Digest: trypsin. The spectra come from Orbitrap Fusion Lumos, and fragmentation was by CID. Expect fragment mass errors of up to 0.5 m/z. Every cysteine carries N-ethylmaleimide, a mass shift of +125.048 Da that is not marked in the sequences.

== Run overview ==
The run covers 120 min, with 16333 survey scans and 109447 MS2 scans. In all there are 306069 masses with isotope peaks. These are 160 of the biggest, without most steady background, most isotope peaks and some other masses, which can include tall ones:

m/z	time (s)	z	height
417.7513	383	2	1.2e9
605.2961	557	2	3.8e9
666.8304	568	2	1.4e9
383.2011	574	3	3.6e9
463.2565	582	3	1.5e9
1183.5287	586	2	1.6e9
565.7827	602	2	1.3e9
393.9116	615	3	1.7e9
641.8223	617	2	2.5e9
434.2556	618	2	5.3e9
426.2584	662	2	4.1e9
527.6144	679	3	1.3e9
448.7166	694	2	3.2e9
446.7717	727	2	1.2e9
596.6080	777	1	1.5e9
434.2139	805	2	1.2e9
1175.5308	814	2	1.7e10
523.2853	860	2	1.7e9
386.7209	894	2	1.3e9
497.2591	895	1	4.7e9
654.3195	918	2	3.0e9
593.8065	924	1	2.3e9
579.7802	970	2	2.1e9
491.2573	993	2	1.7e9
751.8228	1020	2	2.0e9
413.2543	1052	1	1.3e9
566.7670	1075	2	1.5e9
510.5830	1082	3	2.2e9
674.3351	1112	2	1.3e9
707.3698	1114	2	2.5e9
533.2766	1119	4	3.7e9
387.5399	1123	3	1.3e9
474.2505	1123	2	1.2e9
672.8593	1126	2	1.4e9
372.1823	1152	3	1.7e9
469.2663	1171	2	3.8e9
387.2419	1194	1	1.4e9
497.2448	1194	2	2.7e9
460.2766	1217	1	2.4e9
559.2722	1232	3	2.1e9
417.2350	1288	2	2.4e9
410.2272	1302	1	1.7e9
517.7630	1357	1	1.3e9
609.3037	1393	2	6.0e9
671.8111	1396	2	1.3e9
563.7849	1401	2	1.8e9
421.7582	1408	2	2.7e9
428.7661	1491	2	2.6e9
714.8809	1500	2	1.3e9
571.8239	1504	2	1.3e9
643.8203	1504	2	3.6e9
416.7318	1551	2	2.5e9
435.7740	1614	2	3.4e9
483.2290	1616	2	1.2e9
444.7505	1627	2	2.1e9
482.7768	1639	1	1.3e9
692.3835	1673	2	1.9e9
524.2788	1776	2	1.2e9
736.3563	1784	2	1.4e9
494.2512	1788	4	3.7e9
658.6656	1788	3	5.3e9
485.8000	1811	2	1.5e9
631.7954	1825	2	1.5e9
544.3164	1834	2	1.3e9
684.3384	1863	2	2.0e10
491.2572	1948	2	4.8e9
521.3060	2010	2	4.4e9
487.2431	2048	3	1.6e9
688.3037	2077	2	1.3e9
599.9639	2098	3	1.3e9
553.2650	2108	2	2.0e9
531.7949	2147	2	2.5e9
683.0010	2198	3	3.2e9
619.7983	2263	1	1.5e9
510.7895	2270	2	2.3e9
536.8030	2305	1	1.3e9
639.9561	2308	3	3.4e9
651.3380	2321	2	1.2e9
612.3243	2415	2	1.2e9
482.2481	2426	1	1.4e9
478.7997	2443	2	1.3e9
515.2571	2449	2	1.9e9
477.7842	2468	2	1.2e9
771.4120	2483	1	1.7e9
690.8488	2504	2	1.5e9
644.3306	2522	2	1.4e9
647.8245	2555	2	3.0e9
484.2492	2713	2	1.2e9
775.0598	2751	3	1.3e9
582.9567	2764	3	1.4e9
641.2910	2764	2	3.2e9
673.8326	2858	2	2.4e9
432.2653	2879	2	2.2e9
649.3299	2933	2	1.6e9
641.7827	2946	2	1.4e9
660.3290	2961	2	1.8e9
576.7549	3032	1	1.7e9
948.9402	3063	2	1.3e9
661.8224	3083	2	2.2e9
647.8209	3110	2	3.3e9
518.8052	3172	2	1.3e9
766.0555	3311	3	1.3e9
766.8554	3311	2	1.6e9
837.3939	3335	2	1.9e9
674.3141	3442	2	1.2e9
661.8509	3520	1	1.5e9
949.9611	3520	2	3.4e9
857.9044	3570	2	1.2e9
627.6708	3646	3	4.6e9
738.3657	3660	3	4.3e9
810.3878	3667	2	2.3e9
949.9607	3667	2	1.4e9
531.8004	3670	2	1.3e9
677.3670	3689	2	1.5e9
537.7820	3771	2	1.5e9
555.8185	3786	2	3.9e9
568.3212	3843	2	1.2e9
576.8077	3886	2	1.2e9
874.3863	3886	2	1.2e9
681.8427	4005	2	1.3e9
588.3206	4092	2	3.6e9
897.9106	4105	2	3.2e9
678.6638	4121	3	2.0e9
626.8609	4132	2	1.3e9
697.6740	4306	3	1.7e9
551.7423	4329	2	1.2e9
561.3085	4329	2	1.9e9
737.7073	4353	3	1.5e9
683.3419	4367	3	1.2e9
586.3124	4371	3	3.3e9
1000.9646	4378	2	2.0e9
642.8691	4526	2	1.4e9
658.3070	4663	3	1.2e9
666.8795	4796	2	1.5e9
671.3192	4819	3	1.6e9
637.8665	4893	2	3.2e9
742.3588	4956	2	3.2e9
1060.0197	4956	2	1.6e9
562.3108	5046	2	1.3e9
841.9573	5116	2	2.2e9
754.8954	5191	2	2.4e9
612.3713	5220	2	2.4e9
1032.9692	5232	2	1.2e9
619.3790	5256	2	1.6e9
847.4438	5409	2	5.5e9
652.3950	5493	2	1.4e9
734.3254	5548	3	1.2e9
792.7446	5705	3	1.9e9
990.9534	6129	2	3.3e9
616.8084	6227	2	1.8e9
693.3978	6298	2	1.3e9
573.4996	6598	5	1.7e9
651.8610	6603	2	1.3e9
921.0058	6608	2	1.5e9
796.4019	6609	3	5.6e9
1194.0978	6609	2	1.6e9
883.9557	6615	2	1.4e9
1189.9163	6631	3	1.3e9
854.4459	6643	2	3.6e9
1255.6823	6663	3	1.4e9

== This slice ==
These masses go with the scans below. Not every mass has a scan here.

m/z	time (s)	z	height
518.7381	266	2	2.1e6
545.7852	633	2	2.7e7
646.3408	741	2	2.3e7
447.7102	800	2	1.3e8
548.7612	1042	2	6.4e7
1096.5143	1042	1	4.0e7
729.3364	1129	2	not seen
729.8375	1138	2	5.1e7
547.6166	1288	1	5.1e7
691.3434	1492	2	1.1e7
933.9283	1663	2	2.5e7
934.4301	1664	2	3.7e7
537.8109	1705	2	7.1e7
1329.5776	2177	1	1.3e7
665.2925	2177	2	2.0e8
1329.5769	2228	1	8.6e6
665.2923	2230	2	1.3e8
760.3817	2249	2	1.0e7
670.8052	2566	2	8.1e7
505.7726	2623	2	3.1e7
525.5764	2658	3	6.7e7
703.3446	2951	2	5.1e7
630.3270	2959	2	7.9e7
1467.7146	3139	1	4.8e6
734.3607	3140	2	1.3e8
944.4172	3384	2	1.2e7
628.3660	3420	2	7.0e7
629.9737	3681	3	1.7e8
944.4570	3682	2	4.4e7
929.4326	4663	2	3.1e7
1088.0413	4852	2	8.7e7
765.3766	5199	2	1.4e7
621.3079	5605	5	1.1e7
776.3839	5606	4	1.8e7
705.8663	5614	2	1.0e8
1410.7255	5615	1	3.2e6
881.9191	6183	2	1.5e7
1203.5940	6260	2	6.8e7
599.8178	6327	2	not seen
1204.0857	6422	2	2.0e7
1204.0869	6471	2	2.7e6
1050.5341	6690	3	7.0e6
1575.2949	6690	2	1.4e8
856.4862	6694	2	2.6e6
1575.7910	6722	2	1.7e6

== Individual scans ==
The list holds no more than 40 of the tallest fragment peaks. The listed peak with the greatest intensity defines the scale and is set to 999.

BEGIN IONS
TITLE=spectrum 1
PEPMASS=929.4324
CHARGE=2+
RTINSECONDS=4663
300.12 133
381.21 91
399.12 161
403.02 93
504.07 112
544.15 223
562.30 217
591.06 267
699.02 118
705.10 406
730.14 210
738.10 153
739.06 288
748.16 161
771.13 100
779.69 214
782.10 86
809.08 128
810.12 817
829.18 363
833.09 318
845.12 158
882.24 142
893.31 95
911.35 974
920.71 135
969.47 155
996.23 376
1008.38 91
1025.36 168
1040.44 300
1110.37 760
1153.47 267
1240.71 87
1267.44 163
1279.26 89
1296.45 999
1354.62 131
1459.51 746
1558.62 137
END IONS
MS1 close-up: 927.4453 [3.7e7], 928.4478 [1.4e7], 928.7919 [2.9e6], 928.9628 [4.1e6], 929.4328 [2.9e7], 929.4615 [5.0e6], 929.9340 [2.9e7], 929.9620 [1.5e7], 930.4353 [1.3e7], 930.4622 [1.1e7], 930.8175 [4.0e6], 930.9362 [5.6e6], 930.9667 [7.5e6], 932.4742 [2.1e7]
Peak identities: 403.02 (y2), 504.07 (y3), 591.06 (y4), 705.10 (y5), 833.09 (y6), 996.23 (y7), 1110.37 (y8), 1296.45 (y9), 1459.51 (y10), 1558.62 (y11), 779.69 (y11^2+), 829.18 (y12^2+), 300.12 (b3), 399.12 (b4), 562.30 (b5), 748.16 (b6), 1025.36 (b8), 1153.47 (b9), 1267.44 (b10), 1354.62 (b11), 381.21 (b4-H2O), 544.15 (b5-H2O), 1008.38 (b8-NH3), 730.14 (y10^2+ or b6-H2O)
Sequence: SIVVYWNYQNSTCR - 99%

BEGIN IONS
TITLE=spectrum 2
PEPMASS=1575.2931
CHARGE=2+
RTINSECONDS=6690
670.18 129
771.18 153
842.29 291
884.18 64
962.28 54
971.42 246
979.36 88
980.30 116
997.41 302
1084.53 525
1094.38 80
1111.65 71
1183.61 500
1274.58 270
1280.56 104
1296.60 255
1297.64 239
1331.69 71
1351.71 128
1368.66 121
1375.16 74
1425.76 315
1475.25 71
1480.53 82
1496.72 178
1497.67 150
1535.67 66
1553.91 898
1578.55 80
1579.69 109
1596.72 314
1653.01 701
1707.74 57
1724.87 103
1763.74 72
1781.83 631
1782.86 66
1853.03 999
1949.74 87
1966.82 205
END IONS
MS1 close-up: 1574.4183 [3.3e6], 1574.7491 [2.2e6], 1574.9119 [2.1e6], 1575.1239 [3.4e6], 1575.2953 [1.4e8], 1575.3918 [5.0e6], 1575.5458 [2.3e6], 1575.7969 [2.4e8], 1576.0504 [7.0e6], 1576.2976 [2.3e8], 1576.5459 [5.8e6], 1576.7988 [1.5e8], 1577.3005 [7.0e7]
Peak identities: 670.18 (y6), 771.18 (y7), 842.29 (y8), 971.42 (y9), 1084.53 (y10), 1183.61 (y11), 1296.60 (y12), 1425.76 (y13), 1496.72 (y14), 1553.91 (y15), 1653.01 (y16), 1781.83 (y17), 1853.03 (y18), 1274.58 (y24^2+), 1331.69 (y25^2+), 1375.16 (y26^2+), 1475.25 (y28^2+), 884.18 (b9), 997.41 (b10), 1111.65 (b11), 1368.66 (b13), 1596.72 (b15), 1724.87 (b17), 1966.82 (b19), 1535.67 (y15-H2O), 1763.74 (y17-H2O), 979.36 (b10-H2O), 980.30 (b10-NH3), 1094.38 (b11-NH3), 1280.56 (b12-NH3), 1351.71 (b13-NH3), 1480.53 (b14-NH3), 1578.55 (b15-H2O), 1579.69 (b15-NH3), 1707.74 (b17-NH3), 1949.74 (b19-NH3), 1782.86 (y17 isotope)
Sequence: VTAESNPANINWAEVGAEIVLEATGFFATK - 99%

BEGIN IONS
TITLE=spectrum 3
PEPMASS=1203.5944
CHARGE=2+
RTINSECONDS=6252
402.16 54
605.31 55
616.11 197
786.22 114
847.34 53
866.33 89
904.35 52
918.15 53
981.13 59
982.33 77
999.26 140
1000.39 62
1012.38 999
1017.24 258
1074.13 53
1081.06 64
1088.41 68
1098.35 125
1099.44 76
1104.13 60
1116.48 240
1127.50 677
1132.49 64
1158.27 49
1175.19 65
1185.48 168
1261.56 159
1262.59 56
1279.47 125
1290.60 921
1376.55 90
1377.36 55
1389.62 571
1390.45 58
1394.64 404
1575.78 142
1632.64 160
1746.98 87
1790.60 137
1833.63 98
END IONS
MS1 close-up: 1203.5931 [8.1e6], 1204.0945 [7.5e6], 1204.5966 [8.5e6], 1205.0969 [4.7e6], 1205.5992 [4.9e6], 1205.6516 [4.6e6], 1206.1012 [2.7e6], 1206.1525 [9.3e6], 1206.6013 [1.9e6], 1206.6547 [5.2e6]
Peak identities: 402.16 (y4), 616.11 (y6), 786.22 (y8), 1012.38 (y10), 1127.50 (y11), 1290.60 (y12), 1389.62 (y13), 1575.78 (y14), 1632.64 (y15), 1746.98 (y16), 1833.63 (y17), 1017.24 (b10), 1116.48 (b11), 1279.47 (b12), 1394.64 (b13), 1790.60 (b17), 999.26 (b10-H2O), 1098.35 (b11-H2O), 1261.56 (b12-H2O), 1376.55 (b13-H2O), 1088.41 (a11), 1390.45 (y13 isotope)
Sequence: VVTASDSNGWVYDPEGIDVAALK - 99%

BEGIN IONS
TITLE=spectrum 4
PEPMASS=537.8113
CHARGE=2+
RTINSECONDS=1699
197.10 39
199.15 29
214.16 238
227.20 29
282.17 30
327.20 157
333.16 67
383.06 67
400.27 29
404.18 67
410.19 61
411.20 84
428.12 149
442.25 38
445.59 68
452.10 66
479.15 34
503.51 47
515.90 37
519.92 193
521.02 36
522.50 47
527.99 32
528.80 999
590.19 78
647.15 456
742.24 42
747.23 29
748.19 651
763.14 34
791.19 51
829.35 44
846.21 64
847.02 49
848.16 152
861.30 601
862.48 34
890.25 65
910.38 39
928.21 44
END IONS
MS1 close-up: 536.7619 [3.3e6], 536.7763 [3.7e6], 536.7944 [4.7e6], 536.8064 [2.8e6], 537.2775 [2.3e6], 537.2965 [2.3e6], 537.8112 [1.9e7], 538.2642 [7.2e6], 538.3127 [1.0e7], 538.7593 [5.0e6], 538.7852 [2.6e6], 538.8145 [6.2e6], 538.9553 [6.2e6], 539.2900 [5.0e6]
Peak identities: 333.16 (y3), 404.18 (y4), 590.19 (y6), 647.15 (y7), 748.19 (y8), 861.30 (y9), 214.16 (b2), 327.20 (b3), 428.12 (b4), 742.24 (b8), 829.35 (b9), 928.21 (b10), 197.10 (b2-NH3), 410.19 (b4-H2O), 411.20 (b4-NH3), 910.38 (b10-H2O), 400.27 (a4), 528.80 (precursor-H2O^2+), 862.48 (y9 isotope)
Sequence: VNLTGSVASVK - 99%

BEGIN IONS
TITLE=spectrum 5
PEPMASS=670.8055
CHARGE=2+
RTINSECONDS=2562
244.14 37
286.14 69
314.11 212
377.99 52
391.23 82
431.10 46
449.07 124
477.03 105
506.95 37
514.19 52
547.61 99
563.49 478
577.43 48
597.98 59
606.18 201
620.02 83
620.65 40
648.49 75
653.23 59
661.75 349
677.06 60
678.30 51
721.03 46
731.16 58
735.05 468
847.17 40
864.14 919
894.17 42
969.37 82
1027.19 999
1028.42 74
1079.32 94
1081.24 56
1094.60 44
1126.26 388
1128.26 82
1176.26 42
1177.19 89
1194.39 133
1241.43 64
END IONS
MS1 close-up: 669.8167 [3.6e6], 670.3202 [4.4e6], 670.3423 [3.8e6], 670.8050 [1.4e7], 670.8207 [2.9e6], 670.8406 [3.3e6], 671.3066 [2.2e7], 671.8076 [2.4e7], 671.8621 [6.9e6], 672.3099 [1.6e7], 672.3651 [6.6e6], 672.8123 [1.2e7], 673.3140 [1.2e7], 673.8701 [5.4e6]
Peak identities: 391.23 (y3), 620.02 (y5), 735.05 (y6), 864.14 (y7), 1027.19 (y8), 514.19 (y8^2+), 1126.26 (y9), 563.49 (y9^2+), 1241.43 (y10), 314.11 (b3), 477.03 (b4), 606.18 (b5), 721.03 (b6), 1081.24 (b9), 1194.39 (b10), 847.17 (y7-NH3), 1176.26 (b10-H2O), 1177.19 (b10-NH3), 286.14 (a3), 449.07 (a4), 661.75 (precursor-H2O^2+)
Sequence: VDVYEDNDMLK - 99%

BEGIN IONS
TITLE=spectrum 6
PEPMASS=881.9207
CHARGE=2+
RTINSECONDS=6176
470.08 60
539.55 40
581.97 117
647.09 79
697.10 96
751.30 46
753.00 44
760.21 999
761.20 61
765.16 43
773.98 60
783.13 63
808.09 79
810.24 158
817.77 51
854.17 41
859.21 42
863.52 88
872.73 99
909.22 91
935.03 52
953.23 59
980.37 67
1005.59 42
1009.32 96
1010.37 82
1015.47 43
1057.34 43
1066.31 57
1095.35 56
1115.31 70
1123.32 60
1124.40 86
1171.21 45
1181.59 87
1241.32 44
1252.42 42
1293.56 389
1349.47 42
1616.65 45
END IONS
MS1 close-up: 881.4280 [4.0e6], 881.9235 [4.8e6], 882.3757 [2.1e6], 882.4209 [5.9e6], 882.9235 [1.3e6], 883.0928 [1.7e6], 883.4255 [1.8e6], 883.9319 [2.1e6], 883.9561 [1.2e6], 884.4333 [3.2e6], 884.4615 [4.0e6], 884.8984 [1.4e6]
Peak identities: 581.97 (y4), 697.10 (y5), 810.24 (y6), 909.22 (y7), 980.37 (y8), 1095.35 (y9), 1293.56 (y11), 647.09 (y11^2+), 760.21 (y13^2+), 470.08 (b5), 783.13 (b8), 854.17 (b9), 953.23 (b10), 1066.31 (b11), 751.30 (y13-H2O^2+), 765.16 (b8-H2O), 872.73 (precursor-H2O^2+)
Sequence: GGEPEPTDAVLDYMLR - 99%

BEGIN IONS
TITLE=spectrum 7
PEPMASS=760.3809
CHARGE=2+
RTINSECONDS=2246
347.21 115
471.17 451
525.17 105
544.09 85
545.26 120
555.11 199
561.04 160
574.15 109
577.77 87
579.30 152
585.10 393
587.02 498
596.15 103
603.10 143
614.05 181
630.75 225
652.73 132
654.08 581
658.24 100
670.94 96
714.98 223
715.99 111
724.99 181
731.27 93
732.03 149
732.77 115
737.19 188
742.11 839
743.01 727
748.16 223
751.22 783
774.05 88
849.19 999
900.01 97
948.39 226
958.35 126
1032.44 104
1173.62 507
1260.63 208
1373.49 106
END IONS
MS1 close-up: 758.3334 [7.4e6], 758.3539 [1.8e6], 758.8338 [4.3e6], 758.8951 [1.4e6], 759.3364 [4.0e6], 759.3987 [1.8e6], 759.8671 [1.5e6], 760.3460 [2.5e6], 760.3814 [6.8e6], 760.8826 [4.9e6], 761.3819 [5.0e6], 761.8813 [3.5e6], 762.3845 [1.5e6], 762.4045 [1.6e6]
Peak identities: 471.17 (y4), 585.10 (y5), 748.16 (y6), 849.19 (y7), 948.39 (y8), 1173.62 (y10), 587.02 (y10^2+), 1260.63 (y11), 630.75 (y11^2+), 347.21 (b3), 1373.49 (b12), 731.27 (y6-NH3), 555.11 (b5-NH3), 654.08 (b6-NH3), 1032.44 (b9-NH3), 544.09 (a5), 751.22 (precursor-H2O^2+)
Sequence: QMSPQVTYNPNLK - 99%

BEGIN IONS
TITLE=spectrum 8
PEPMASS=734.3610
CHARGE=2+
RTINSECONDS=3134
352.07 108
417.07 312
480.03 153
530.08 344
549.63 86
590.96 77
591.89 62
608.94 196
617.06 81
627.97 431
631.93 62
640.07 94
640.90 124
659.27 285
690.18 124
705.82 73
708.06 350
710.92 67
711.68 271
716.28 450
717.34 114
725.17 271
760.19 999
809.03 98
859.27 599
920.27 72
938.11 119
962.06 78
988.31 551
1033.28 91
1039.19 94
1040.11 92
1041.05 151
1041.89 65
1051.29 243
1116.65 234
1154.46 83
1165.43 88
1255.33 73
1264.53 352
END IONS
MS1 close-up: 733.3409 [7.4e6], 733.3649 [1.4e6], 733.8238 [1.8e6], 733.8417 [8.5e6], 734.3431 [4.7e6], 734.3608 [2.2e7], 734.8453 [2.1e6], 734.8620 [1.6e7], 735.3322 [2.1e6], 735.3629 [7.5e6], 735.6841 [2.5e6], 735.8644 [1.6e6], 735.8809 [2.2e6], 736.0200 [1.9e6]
Peak identities: 417.07 (y4), 530.08 (y5), 659.27 (y6), 760.19 (y7), 859.27 (y8), 988.31 (y9), 640.07 (y11^2+), 352.07 (b3), 480.03 (b4), 608.94 (b5), 708.06 (b6), 809.03 (b7), 938.11 (b8), 1051.29 (b9), 1165.43 (b10), 1264.53 (b11), 549.63 (y10-H2O^2+), 590.96 (b5-H2O), 690.18 (b6-H2O), 920.27 (b8-H2O), 1033.28 (b9-H2O), 725.17 (precursor-H2O^2+)
Sequence: MGYQEVTELNVGK - 99%

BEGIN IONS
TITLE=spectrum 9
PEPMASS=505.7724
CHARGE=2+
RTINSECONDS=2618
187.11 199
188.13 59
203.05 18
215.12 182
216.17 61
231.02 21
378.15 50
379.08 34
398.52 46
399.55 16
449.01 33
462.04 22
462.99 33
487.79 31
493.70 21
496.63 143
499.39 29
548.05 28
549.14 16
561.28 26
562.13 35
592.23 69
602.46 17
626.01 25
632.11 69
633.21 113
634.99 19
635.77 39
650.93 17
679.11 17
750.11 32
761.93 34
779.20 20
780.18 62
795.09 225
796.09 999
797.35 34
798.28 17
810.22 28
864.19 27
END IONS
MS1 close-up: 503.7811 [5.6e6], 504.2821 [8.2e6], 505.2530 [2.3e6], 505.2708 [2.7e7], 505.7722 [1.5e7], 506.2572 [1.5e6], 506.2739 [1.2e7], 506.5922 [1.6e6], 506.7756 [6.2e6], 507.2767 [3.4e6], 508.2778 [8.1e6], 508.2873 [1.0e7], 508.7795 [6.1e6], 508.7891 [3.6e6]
Peak identities: 462.04 (y3), 561.28 (y4), 632.11 (y5), 795.09 (y6), 215.12 (b2), 378.15 (b3), 449.01 (b4), 548.05 (b5), 187.11 (a2)
Sequence: TLYAVWEK via the M+1 peak - 95%

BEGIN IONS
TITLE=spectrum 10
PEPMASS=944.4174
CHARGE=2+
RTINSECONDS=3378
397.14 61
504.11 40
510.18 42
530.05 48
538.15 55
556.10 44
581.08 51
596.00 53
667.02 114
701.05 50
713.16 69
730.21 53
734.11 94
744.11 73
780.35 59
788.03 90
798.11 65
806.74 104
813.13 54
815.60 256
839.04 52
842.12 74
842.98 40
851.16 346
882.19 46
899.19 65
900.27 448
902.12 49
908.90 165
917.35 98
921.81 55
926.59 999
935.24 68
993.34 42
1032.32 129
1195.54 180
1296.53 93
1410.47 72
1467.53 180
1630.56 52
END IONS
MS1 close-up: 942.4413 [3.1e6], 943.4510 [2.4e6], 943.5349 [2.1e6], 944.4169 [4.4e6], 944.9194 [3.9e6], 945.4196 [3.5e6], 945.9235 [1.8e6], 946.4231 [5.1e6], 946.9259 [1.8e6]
Peak identities: 538.15 (y4), 917.35 (y7), 1032.32 (y8), 1195.54 (y9), 1296.53 (y10), 1410.47 (y11), 1467.53 (y12), 734.11 (y12^2+), 1630.56 (y13), 815.60 (y13^2+), 851.16 (y14^2+), 900.27 (y7-NH3), 806.74 (y13-H2O^2+), 935.24 (precursor-H2O^2+)
Sequence: SVAYGNTYDESYDYLK - 99%

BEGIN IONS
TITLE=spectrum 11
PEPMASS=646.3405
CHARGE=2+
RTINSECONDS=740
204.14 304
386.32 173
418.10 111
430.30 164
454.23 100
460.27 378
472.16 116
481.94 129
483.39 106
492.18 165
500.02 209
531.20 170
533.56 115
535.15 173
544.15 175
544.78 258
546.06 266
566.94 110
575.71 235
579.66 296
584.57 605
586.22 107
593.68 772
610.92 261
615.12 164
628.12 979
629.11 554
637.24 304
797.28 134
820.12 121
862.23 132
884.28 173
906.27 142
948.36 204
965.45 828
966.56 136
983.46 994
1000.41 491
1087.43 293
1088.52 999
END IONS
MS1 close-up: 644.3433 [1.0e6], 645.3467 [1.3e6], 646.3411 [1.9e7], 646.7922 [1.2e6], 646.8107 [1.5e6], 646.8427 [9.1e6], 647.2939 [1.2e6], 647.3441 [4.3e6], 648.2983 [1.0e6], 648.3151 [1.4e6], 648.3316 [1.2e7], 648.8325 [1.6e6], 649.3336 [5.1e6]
Peak identities: no ion series assigned
Sequence: no peptide assigned

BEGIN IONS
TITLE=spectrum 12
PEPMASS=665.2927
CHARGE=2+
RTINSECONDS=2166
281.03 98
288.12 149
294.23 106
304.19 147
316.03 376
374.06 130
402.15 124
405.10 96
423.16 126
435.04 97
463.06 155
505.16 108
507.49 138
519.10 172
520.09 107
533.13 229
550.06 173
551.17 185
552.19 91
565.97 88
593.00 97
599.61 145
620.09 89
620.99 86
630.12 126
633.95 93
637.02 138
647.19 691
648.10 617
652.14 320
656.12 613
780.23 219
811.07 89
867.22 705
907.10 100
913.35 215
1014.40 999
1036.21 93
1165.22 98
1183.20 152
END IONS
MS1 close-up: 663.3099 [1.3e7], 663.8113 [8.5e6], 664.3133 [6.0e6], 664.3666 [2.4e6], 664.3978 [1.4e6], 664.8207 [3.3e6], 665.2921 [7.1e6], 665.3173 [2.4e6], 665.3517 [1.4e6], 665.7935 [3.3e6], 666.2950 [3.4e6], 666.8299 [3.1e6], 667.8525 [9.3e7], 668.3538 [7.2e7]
Peak identities: 423.16 (y3), 551.17 (y4), 652.14 (y5), 780.23 (y6), 867.22 (y7), 1014.40 (y8), 316.03 (b2), 463.06 (b3), 550.06 (b4), 907.10 (b7), 1036.21 (b8), 405.10 (y3-H2O), 533.13 (y4-H2O), 288.12 (a2), 435.04 (a3), 656.12 (precursor-H2O^2+), 552.19 (y4 isotope)
Sequence: SCFSQTQEFK - 99%

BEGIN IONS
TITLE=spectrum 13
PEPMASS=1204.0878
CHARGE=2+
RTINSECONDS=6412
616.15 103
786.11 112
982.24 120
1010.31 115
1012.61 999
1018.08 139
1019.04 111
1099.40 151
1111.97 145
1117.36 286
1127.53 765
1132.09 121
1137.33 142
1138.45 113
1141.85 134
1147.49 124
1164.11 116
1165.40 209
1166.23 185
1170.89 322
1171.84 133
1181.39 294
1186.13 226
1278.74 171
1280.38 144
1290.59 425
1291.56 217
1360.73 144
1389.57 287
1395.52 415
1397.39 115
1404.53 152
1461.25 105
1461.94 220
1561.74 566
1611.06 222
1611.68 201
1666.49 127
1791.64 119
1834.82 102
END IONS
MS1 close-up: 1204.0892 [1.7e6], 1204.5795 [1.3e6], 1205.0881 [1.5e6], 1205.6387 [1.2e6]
Relative to scan 3, this peptide measures about 0.99 Da heavier. Shared peaks include scan 3's y6, y10, y11, y12 and y13.
Peak identities: 616.15 (y6), 1012.61 (y10), 1127.53 (y11), 1290.59 (y12), 1389.57 (y13), 1834.82 (y17), 1117.36 (b11), 1280.38 (b12), 1395.52 (b13), 1791.64 (b17), 1099.40 (b11-H2O), 1291.56 (y12 isotope)
Sequence: VVTASDSN[Deamidated]GWVYDPEGIDVAALK - 85% or another sequence or form - 15%

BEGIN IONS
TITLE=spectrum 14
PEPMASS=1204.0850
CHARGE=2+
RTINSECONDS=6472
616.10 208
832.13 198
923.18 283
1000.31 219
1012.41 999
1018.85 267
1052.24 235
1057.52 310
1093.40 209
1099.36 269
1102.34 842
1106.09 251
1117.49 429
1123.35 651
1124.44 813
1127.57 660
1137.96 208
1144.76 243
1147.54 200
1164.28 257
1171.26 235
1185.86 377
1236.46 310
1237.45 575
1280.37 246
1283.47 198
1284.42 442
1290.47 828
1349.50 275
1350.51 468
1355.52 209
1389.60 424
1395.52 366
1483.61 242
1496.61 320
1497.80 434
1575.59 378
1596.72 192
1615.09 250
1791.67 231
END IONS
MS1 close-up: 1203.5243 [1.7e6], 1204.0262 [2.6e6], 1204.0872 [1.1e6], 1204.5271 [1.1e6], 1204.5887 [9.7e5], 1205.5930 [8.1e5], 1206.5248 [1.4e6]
The same precursor as scan 13. Recurring here: scan 13's b12, b13, b17, y6, y10, y11, y12 and y13.
Peak identities: 616.10 (y6), 1012.41 (y10), 1127.57 (y11), 1290.47 (y12), 1389.60 (y13), 1575.59 (y14), 1018.85 (y19^2+), 832.13 (b9), 1117.49 (b11), 1280.37 (b12), 1395.52 (b13), 1791.67 (b17), 1000.31 (b10-H2O), 1099.36 (b11-H2O)
Sequence: VVTASDSN[Deamidated]GWVYDPEGIDVAALK - 70% or another sequence or form - 30%

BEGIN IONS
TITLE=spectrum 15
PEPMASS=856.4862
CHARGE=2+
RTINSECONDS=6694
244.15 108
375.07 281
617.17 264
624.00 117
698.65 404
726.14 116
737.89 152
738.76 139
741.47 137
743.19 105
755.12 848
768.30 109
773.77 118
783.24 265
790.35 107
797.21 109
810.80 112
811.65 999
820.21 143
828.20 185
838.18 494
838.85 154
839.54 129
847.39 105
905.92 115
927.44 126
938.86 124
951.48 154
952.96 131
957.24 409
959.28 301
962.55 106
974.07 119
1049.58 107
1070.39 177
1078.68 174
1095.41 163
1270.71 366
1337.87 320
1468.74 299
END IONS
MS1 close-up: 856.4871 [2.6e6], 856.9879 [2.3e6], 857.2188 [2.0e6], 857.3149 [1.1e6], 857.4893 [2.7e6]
Peak identities: 244.15 (y2), 375.07 (y3), 617.17 (y5), 957.24 (y8), 1070.39 (y9), 1270.71 (y11), 755.12 (b7), 1095.41 (b10), 1337.87 (b12), 1468.74 (b13), 790.35 (y14-H2O^2+), 624.00 (b6-H2O), 847.39 (precursor-H2O^2+)
Sequence: NN[Deamidated]LVSLINLLELMPK - 55% or N[Deamidated]NLVSLINLLELMPK - 40%

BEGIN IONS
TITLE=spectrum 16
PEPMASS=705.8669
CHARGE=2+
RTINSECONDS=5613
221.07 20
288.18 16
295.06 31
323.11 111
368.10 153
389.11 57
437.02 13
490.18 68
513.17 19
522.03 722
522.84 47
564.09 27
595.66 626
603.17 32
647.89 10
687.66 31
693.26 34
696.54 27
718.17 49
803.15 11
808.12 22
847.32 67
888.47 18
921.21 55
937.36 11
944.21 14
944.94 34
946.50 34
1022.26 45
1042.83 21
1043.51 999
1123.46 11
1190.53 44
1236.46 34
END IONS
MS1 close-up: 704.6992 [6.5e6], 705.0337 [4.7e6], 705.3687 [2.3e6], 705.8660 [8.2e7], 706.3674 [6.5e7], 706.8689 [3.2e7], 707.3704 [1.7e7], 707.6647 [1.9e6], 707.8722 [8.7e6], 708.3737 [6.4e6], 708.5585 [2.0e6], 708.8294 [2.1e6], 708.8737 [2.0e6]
Peak identities: 288.18 (y2), 389.11 (y3), 490.18 (y4), 603.17 (y5), 718.17 (y6), 847.32 (y7), 946.50 (y8), 1043.51 (y9), 522.03 (y9^2+), 1190.53 (y10), 595.66 (y10^2+), 368.10 (b3), 564.09 (b5), 693.26 (b6), 808.12 (b7), 921.21 (b8), 1022.26 (b9), 1123.46 (b10), 1236.46 (b11)
Sequence: GYFPVEDLTTLR - 99%

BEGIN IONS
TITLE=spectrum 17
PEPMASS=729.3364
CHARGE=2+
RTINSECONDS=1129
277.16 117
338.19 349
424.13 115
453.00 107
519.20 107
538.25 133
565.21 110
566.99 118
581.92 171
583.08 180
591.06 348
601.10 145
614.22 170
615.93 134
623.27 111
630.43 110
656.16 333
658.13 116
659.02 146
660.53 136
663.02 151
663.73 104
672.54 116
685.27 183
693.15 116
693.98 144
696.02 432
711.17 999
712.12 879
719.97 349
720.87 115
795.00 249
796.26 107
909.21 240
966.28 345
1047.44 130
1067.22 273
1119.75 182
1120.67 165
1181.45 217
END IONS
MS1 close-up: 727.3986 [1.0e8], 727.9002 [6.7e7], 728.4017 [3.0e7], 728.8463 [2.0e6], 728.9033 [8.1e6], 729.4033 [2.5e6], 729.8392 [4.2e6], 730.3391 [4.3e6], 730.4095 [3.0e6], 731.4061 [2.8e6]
Peak identities: 338.19 (y2), 453.00 (y3), 566.99 (y4), 696.02 (y5), 795.00 (y6), 909.21 (y7), 966.28 (y8), 1067.22 (y9), 1181.45 (y10), 591.06 (y10^2+), 672.54 (y11^2+), 277.16 (b2), 663.02 (b6), 719.97 (precursor-H2O^2+)
Sequence: IYNTGNVENDYR - 99%

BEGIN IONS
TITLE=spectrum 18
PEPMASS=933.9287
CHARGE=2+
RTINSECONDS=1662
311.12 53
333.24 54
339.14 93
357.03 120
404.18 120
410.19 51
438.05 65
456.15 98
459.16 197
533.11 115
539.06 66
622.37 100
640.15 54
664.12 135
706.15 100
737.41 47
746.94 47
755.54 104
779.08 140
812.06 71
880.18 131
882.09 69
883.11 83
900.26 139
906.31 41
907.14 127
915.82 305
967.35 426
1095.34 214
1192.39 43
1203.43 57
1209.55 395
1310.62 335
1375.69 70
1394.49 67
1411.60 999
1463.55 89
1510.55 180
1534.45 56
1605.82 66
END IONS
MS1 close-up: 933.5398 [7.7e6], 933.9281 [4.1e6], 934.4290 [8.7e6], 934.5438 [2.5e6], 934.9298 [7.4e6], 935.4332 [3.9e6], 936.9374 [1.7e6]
Peak identities: 333.24 (y3), 404.18 (y4), 533.11 (y5), 664.12 (y6), 779.08 (y7), 880.18 (y8), 967.35 (y9), 1095.34 (y10), 1209.55 (y11), 1310.62 (y12), 1411.60 (y13), 706.15 (y13^2+), 1510.55 (y14), 357.03 (b3), 456.15 (b4), 900.26 (b8), 1203.43 (b11), 1463.55 (b13), 1534.45 (b14), 1192.39 (y11-NH3), 1394.49 (y13-NH3), 746.94 (y14-H2O^2+), 339.14 (b3-H2O), 438.05 (b4-H2O), 539.06 (b5-H2O), 640.15 (b6-H2O), 883.11 (b8-NH3), 755.54 (y14^2+ or b7-NH3)
Sequence: ENIVTTNQSTDMEAASR - 99%

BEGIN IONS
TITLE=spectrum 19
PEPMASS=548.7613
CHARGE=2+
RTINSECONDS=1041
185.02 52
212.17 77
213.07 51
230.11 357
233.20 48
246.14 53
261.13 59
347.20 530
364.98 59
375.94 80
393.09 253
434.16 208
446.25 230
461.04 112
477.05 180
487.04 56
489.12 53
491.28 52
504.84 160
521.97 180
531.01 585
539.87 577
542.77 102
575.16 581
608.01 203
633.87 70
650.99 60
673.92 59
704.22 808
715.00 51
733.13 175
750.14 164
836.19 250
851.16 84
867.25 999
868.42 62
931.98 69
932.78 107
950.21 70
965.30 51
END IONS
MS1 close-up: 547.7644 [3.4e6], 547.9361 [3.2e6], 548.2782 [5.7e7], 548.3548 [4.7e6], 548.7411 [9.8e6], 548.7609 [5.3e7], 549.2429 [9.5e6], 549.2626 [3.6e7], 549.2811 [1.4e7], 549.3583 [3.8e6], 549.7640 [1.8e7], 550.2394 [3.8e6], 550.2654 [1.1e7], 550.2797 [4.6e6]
Peak identities: 246.14 (y2), 347.20 (y3), 446.25 (y4), 575.16 (y5), 704.22 (y6), 867.25 (y7), 434.16 (y7^2+), 491.28 (y8^2+), 230.11 (b2), 393.09 (b3), 521.97 (b4), 650.99 (b5), 750.14 (b6), 851.16 (b7), 950.21 (b8), 375.94 (b3-NH3), 733.13 (b6-NH3), 364.98 (a3), 539.87 (precursor-H2O^2+), 868.42 (y7 isotope)
Sequence: DNYEEVTVK - 99%

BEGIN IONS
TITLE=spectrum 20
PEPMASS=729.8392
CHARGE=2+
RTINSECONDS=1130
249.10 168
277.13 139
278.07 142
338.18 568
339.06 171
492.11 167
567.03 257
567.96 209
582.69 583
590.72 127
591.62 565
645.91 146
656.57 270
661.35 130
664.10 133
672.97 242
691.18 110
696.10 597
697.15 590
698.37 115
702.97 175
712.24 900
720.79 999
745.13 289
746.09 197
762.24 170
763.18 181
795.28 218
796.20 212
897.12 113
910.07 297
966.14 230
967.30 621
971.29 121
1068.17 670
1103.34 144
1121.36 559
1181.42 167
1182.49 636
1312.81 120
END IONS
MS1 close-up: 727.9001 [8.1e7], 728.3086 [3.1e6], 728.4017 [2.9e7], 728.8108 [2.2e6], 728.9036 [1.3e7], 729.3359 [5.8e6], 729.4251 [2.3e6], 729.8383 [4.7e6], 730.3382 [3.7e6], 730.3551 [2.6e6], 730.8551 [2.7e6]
Relative to scan 17, the neutral mass is about 1.01 Da heavier. The peaks in common include that scan's b2, y2, y4, y5 and y6.
Peak identities: 338.18 (y2), 567.03 (y4), 696.10 (y5), 795.28 (y6), 910.07 (y7), 967.30 (y8), 1068.17 (y9), 1182.49 (y10), 591.62 (y10^2+), 277.13 (b2), 492.11 (b4), 664.10 (b6), 763.18 (b7), 1121.36 (b10), 745.13 (b7-H2O), 1103.34 (b10-H2O), 249.10 (a2), 720.79 (precursor-H2O^2+)
Sequence: IYNTGN[Deamidated]VENDYR - 65% or IYNTGNVEN[Deamidated]DYR - 25% or another sequence or form - 10%

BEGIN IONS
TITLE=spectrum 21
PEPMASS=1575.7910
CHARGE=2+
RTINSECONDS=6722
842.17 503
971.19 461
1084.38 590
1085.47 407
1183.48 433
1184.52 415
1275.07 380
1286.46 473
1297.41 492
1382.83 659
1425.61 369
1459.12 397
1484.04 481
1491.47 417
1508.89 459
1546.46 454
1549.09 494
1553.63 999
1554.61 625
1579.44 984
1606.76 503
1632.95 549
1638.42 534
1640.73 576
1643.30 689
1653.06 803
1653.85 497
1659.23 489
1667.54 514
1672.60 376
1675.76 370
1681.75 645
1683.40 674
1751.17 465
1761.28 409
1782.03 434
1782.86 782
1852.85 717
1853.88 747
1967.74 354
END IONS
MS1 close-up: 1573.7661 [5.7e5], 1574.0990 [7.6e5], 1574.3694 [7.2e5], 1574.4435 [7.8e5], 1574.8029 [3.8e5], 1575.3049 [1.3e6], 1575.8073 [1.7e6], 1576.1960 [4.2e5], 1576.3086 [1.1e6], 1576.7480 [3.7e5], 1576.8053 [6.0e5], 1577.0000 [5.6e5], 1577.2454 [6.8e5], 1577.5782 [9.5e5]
Peak identities: 842.17 (y8), 971.19 (y9), 1084.38 (y10), 1183.48 (y11), 1425.61 (y13), 1553.63 (y15), 1782.03 (y17), 1852.85 (y18), 1297.41 (b12), 1085.47 (y10 isotope), 1554.61 (y15 isotope), 1853.88 (y18 isotope)
Sequence: VTAESNPANINWAEVGAEIVLEATGFFATK via the M+1 peak - 90%

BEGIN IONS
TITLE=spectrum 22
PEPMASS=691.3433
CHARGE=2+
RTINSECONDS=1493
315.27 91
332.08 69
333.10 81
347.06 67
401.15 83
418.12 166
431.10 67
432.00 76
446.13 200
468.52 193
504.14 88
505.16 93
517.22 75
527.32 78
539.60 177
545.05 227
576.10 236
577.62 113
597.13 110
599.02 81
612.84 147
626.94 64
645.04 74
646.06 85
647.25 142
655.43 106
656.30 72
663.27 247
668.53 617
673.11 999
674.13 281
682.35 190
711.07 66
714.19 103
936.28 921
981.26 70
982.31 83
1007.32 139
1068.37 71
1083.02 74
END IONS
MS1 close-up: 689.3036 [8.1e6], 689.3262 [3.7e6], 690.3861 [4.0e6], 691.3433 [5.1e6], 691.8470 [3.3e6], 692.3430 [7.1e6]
Peak identities: 597.13 (y5), 711.07 (y6), 936.28 (y9), 468.52 (y9^2+), 1007.32 (y10), 504.14 (y10^2+), 577.62 (y11^2+), 446.13 (b5), 347.06 (a4), 418.12 (a5), 682.35 (precursor-H2O^2+)
Sequence: GVAFAPGANPMHGR - 99%

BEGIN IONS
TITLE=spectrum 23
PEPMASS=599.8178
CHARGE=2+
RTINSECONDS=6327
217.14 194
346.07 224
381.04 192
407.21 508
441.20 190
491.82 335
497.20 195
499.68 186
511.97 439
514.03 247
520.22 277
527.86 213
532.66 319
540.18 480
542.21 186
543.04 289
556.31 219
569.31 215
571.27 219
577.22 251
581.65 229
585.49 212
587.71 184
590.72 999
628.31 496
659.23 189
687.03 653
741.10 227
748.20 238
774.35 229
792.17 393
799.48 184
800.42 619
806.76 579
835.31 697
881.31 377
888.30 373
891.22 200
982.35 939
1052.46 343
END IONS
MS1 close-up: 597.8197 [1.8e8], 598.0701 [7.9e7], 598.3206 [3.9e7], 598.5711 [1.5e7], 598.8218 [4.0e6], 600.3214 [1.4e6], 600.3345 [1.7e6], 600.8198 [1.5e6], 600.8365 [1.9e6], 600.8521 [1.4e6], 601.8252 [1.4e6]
Peak identities: 540.18 (y4), 687.03 (y5), 800.42 (y6), 556.31 (y9^2+), 511.97 (b5), 659.23 (b6), 381.04 (b4-H2O), 590.72 (precursor-H2O^2+)
Sequence: SPTLLFSMFR - 80% or another sequence or form - 20%

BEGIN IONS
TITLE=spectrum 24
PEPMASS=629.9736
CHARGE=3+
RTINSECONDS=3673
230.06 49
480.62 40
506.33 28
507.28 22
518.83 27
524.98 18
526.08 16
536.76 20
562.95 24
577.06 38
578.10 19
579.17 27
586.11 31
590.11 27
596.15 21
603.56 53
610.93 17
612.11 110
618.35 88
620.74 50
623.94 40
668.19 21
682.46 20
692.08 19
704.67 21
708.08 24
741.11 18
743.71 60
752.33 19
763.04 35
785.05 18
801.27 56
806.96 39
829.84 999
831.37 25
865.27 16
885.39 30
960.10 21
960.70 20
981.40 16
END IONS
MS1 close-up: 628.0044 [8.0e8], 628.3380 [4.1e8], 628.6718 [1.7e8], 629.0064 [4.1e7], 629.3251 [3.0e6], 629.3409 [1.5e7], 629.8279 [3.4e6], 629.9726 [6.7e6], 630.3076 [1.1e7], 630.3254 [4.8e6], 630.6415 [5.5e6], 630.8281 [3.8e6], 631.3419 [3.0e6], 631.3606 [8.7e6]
Peak identities: 579.17 (y5), 743.71 (y14^2+), 801.27 (y15^2+), 829.84 (y16^2+), 230.06 (b2)
Sequence: TQGDAEDLSHALAFTSPK - 90%

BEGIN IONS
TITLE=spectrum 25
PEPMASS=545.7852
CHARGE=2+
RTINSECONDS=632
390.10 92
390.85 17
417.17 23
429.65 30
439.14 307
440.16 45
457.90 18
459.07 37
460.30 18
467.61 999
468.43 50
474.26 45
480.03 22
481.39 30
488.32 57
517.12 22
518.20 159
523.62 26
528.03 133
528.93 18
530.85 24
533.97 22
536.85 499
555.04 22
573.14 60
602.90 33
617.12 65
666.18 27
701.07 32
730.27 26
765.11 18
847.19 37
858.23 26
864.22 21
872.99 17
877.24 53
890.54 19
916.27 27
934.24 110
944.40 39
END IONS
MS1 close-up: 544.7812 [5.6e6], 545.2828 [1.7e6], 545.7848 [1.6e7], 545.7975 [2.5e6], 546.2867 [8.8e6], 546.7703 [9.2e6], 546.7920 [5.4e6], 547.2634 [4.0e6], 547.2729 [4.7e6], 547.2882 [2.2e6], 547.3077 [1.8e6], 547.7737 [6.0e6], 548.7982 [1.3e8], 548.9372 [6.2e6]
Peak identities: 390.10 (y3), 518.20 (y4), 617.12 (y5), 877.24 (y7), 439.14 (y7^2+), 934.24 (y8), 467.61 (y8^2+), 517.12 (y9^2+), 474.26 (b5), 573.14 (b6), 701.07 (b7), 555.04 (b6-H2O), 536.85 (precursor-H2O^2+)
Sequence: GVGPYVQSQR - 99%

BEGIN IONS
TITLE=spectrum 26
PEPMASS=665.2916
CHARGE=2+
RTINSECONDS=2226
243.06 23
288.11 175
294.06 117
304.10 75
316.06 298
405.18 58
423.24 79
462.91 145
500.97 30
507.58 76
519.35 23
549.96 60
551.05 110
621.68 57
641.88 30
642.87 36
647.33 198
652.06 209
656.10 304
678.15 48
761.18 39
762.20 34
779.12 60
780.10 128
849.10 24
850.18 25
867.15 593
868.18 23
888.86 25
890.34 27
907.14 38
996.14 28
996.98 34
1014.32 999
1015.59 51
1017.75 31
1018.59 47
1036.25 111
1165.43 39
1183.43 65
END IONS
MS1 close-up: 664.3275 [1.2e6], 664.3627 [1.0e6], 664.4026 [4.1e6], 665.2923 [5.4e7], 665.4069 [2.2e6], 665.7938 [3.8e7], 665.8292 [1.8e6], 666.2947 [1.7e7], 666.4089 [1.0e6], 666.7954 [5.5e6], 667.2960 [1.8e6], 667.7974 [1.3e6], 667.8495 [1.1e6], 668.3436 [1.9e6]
The same precursor as scan 12. Recurring here: scan 12's b7, b8, y3, y4, y5, y6, y7 and y8.
Peak identities: 294.06 (y2), 423.24 (y3), 551.05 (y4), 652.06 (y5), 780.10 (y6), 867.15 (y7), 1014.32 (y8), 507.58 (y8^2+), 621.68 (y9^2+), 316.06 (b2), 462.91 (b3), 549.96 (b4), 678.15 (b5), 779.12 (b6), 907.14 (b7), 1036.25 (b8), 1183.43 (b9), 405.18 (y3-H2O), 849.10 (y7-H2O), 850.18 (y7-NH3), 761.18 (b6-H2O), 890.34 (b7-NH3), 1165.43 (b9-H2O), 288.11 (a2), 656.10 (precursor-H2O^2+), 868.18 (y7 isotope)
Sequence: SCFSQTQEFK - 99%

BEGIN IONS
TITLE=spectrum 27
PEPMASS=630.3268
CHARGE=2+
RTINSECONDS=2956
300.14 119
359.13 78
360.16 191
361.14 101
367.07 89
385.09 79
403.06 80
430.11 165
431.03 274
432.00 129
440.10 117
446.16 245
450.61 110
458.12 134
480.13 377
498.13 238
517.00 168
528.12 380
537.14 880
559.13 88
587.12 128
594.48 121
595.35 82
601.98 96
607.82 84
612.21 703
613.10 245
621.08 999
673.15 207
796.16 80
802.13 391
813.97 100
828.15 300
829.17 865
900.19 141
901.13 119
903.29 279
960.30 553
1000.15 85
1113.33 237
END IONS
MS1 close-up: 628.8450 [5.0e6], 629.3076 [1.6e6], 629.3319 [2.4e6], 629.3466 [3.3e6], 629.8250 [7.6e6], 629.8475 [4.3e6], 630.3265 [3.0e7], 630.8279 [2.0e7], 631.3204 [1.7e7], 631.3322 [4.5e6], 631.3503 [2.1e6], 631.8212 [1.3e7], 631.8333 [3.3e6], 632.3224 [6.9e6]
Peak identities: 446.16 (y4), 559.13 (y5), 673.15 (y6), 802.13 (y7), 903.29 (y8), 960.30 (y9), 537.14 (y10^2+), 458.12 (b5), 587.12 (b6), 1000.15 (b10), 1113.33 (b11), 528.12 (y10-H2O^2+), 440.10 (b5-H2O), 796.16 (b8-H2O), 430.11 (a5), 621.08 (precursor-H2O^2+)
Sequence: ADLGTENLDALK - 99%

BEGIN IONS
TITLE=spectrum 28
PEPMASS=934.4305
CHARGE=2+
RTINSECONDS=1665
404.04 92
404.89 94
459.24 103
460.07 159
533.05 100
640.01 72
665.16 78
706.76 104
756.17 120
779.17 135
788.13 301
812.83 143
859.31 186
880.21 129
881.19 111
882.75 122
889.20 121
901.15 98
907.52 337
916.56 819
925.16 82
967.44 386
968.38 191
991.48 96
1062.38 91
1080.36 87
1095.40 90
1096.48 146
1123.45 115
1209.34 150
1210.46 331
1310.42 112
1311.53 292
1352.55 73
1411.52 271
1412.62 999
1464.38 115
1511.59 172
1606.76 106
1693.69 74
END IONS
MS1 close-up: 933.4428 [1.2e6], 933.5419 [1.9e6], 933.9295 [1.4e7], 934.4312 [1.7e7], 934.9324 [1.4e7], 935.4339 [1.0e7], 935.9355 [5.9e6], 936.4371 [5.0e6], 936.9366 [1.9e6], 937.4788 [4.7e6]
Against scan 18, the neutral mass is about 1.00 Da heavier. Recurring here: that scan's y4, y5, y7, y8, y9 and y10.
Peak identities: 404.04 (y4), 533.05 (y5), 779.17 (y7), 880.21 (y8), 967.44 (y9), 1095.40 (y10), 1210.46 (y11), 1311.53 (y12), 1412.62 (y13), 706.76 (y13^2+), 1511.59 (y14), 812.83 (y15^2+), 901.15 (b8), 1464.38 (b13), 1693.69 (b16), 640.01 (b6-H2O), 756.17 (b7-NH3 or y14^2+), 1606.76 (b15 or y15-H2O), 925.16 (precursor-H2O^2+), 968.38 (y9 isotope)
Sequence: ENIVTTN[Deamidated]QSTDMEAASR - 50% or ENIVTTNQ[Deamidated]STDMEAASR - 25% or ENIVTTNQSTDMEAASR via the M+1 peak - 15%

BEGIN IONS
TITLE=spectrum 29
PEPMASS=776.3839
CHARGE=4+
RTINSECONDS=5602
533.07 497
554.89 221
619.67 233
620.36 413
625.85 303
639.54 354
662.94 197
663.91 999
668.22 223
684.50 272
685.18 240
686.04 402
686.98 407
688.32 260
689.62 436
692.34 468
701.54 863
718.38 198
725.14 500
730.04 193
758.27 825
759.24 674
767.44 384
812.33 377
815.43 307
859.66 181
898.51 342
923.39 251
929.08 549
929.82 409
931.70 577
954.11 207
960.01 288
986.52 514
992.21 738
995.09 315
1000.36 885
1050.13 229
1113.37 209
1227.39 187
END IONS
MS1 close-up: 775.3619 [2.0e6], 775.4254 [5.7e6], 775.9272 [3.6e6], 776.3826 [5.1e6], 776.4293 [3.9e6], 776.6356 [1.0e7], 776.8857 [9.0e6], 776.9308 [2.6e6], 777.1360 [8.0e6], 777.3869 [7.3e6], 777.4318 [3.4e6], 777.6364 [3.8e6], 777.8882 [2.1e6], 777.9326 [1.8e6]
Peak identities: 668.22 (y5), 815.43 (y6), 1000.36 (y8), 1113.37 (y9), 1227.39 (y10), 960.01 (y24^3+), 992.21 (y25^3+), 554.89 (b9^2+), 620.36 (b10^2+), 685.18 (b11^2+), 859.66 (b14^2+), 923.39 (y16-H2O^2+)
Sequence: KPDYLIIQHMEPDHSANIANFMQVYK - 99%

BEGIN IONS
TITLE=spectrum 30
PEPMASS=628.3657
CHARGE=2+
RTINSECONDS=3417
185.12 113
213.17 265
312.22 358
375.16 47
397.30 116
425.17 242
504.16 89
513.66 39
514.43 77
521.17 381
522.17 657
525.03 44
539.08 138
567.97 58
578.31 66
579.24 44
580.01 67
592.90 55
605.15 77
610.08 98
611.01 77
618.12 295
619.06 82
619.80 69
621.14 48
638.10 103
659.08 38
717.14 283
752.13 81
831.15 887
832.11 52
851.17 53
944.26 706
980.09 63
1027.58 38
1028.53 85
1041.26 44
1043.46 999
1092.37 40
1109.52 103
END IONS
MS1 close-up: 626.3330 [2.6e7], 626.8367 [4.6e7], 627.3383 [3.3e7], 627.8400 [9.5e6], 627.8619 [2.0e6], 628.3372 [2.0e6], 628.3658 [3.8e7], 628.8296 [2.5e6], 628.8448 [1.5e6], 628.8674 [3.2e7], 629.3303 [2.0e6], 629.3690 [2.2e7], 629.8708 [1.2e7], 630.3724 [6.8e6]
Peak identities: 375.16 (y3), 504.16 (y4), 618.12 (y5), 717.14 (y6), 831.15 (y7), 944.26 (y8), 1043.46 (y9), 522.17 (y9^2+), 213.17 (b2), 312.22 (b3), 425.17 (b4), 539.08 (b5), 638.10 (b6), 752.13 (b7), 1109.52 (b10), 521.17 (b5-H2O), 621.14 (b6-NH3), 1092.37 (b10-NH3), 185.12 (a2), 397.30 (a4), 619.06 (y5 isotope), 832.11 (y7 isotope)
Sequence: LVVLNVNEVEK - 99%

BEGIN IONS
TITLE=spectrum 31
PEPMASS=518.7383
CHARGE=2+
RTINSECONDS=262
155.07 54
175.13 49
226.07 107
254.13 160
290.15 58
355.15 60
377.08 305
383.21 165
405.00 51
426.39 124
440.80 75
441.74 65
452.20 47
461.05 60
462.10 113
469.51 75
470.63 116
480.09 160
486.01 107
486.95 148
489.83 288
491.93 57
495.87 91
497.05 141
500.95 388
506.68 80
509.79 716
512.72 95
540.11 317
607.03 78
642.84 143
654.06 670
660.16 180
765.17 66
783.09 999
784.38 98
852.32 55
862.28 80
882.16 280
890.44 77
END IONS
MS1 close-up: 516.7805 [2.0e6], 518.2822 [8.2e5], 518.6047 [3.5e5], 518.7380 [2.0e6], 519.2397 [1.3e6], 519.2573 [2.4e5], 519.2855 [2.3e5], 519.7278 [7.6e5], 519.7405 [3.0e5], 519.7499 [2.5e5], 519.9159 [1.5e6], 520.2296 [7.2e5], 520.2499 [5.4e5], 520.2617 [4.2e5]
Peak identities: 175.13 (y1), 290.15 (y2), 377.08 (y3), 540.11 (y4), 654.06 (y5), 783.09 (y6), 882.16 (y7), 155.07 (b2), 254.13 (b3), 383.21 (b4), 497.05 (b5), 660.16 (b6), 862.28 (b8), 765.17 (y6-H2O), 480.09 (b5-NH3), 226.07 (a3), 355.15 (a4), 509.79 (precursor-H2O^2+)
Sequence: GPVENYSDR - 99%

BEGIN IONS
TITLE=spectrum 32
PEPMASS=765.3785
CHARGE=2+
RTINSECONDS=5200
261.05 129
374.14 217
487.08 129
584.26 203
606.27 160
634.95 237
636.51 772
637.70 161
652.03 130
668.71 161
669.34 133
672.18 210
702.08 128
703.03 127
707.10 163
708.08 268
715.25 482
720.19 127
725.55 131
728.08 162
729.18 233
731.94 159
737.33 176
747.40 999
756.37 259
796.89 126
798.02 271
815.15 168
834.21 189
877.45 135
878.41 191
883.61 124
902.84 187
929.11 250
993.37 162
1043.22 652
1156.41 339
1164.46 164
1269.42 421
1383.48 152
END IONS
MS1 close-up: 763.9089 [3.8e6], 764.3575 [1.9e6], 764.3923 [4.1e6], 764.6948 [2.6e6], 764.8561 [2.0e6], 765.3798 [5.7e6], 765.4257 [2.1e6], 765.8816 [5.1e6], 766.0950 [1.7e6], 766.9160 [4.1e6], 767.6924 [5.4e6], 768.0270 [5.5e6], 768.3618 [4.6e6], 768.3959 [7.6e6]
Peak identities: 669.34 (y5), 798.02 (y6), 929.11 (y7), 1043.22 (y8), 1156.41 (y9), 1269.42 (y10), 261.05 (b2), 374.14 (b3), 487.08 (b4), 1383.48 (b11), 652.03 (y5-NH3), 584.26 (b5-NH3), 715.25 (b6-NH3), 756.37 (precursor-H2O^2+)
Sequence: LFIINMETEEYK - 99%

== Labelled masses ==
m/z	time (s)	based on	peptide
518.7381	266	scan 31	GPVENYSDR
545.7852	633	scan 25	GVGPYVQSQR
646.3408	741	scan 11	no label
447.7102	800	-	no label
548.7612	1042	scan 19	DNYEEVTVK
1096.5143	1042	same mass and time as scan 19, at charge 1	DNYEEVTVK
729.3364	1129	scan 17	IYNTGNVENDYR
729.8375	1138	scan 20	IYNTGN[Deamidated]VENDYR (uncertain)
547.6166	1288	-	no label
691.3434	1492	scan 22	GVAFAPGANPMHGR
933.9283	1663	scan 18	ENIVTTNQSTDMEAASR
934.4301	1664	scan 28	ENIVTTN[Deamidated]QSTDMEAASR (uncertain)
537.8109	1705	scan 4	VNLTGSVASVK
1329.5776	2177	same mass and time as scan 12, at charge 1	SCFSQTQEFK
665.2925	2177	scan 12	SCFSQTQEFK
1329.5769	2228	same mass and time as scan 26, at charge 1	SCFSQTQEFK
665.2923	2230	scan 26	SCFSQTQEFK
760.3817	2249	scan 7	QMSPQVTYNPNLK
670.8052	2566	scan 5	VDVYEDNDMLK
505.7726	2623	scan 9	TLYAVWEK via the M+1 peak
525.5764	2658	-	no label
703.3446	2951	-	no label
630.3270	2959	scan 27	ADLGTENLDALK
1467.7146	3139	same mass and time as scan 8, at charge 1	MGYQEVTELNVGK
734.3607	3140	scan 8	MGYQEVTELNVGK
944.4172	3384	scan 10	SVAYGNTYDESYDYLK
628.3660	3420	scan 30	LVVLNVNEVEK
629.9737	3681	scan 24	TQGDAEDLSHALAFTSPK
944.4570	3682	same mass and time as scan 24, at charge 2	TQGDAEDLSHALAFTSPK
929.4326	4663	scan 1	SIVVYWNYQNSTCR
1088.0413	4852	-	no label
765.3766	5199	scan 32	LFIINMETEEYK
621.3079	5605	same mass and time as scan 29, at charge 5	KPDYLIIQHMEPDHSANIANFMQVYK
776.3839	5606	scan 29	KPDYLIIQHMEPDHSANIANFMQVYK
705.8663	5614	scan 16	GYFPVEDLTTLR
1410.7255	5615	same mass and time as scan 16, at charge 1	GYFPVEDLTTLR
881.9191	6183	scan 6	GGEPEPTDAVLDYMLR
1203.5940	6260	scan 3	VVTASDSNGWVYDPEGIDVAALK
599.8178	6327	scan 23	SPTLLFSMFR (uncertain)
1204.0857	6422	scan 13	VVTASDSN[Deamidated]GWVYDPEGIDVAALK
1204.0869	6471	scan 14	VVTASDSN[Deamidated]GWVYDPEGIDVAALK (uncertain)
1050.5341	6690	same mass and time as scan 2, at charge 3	VTAESNPANINWAEVGAEIVLEATGFFATK
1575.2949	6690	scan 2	VTAESNPANINWAEVGAEIVLEATGFFATK
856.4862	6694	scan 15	NN[Deamidated]LVSLINLLELMPK (site uncertain)
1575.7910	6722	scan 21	VTAESNPANINWAEVGAEIVLEATGFFATK via the M+1 peak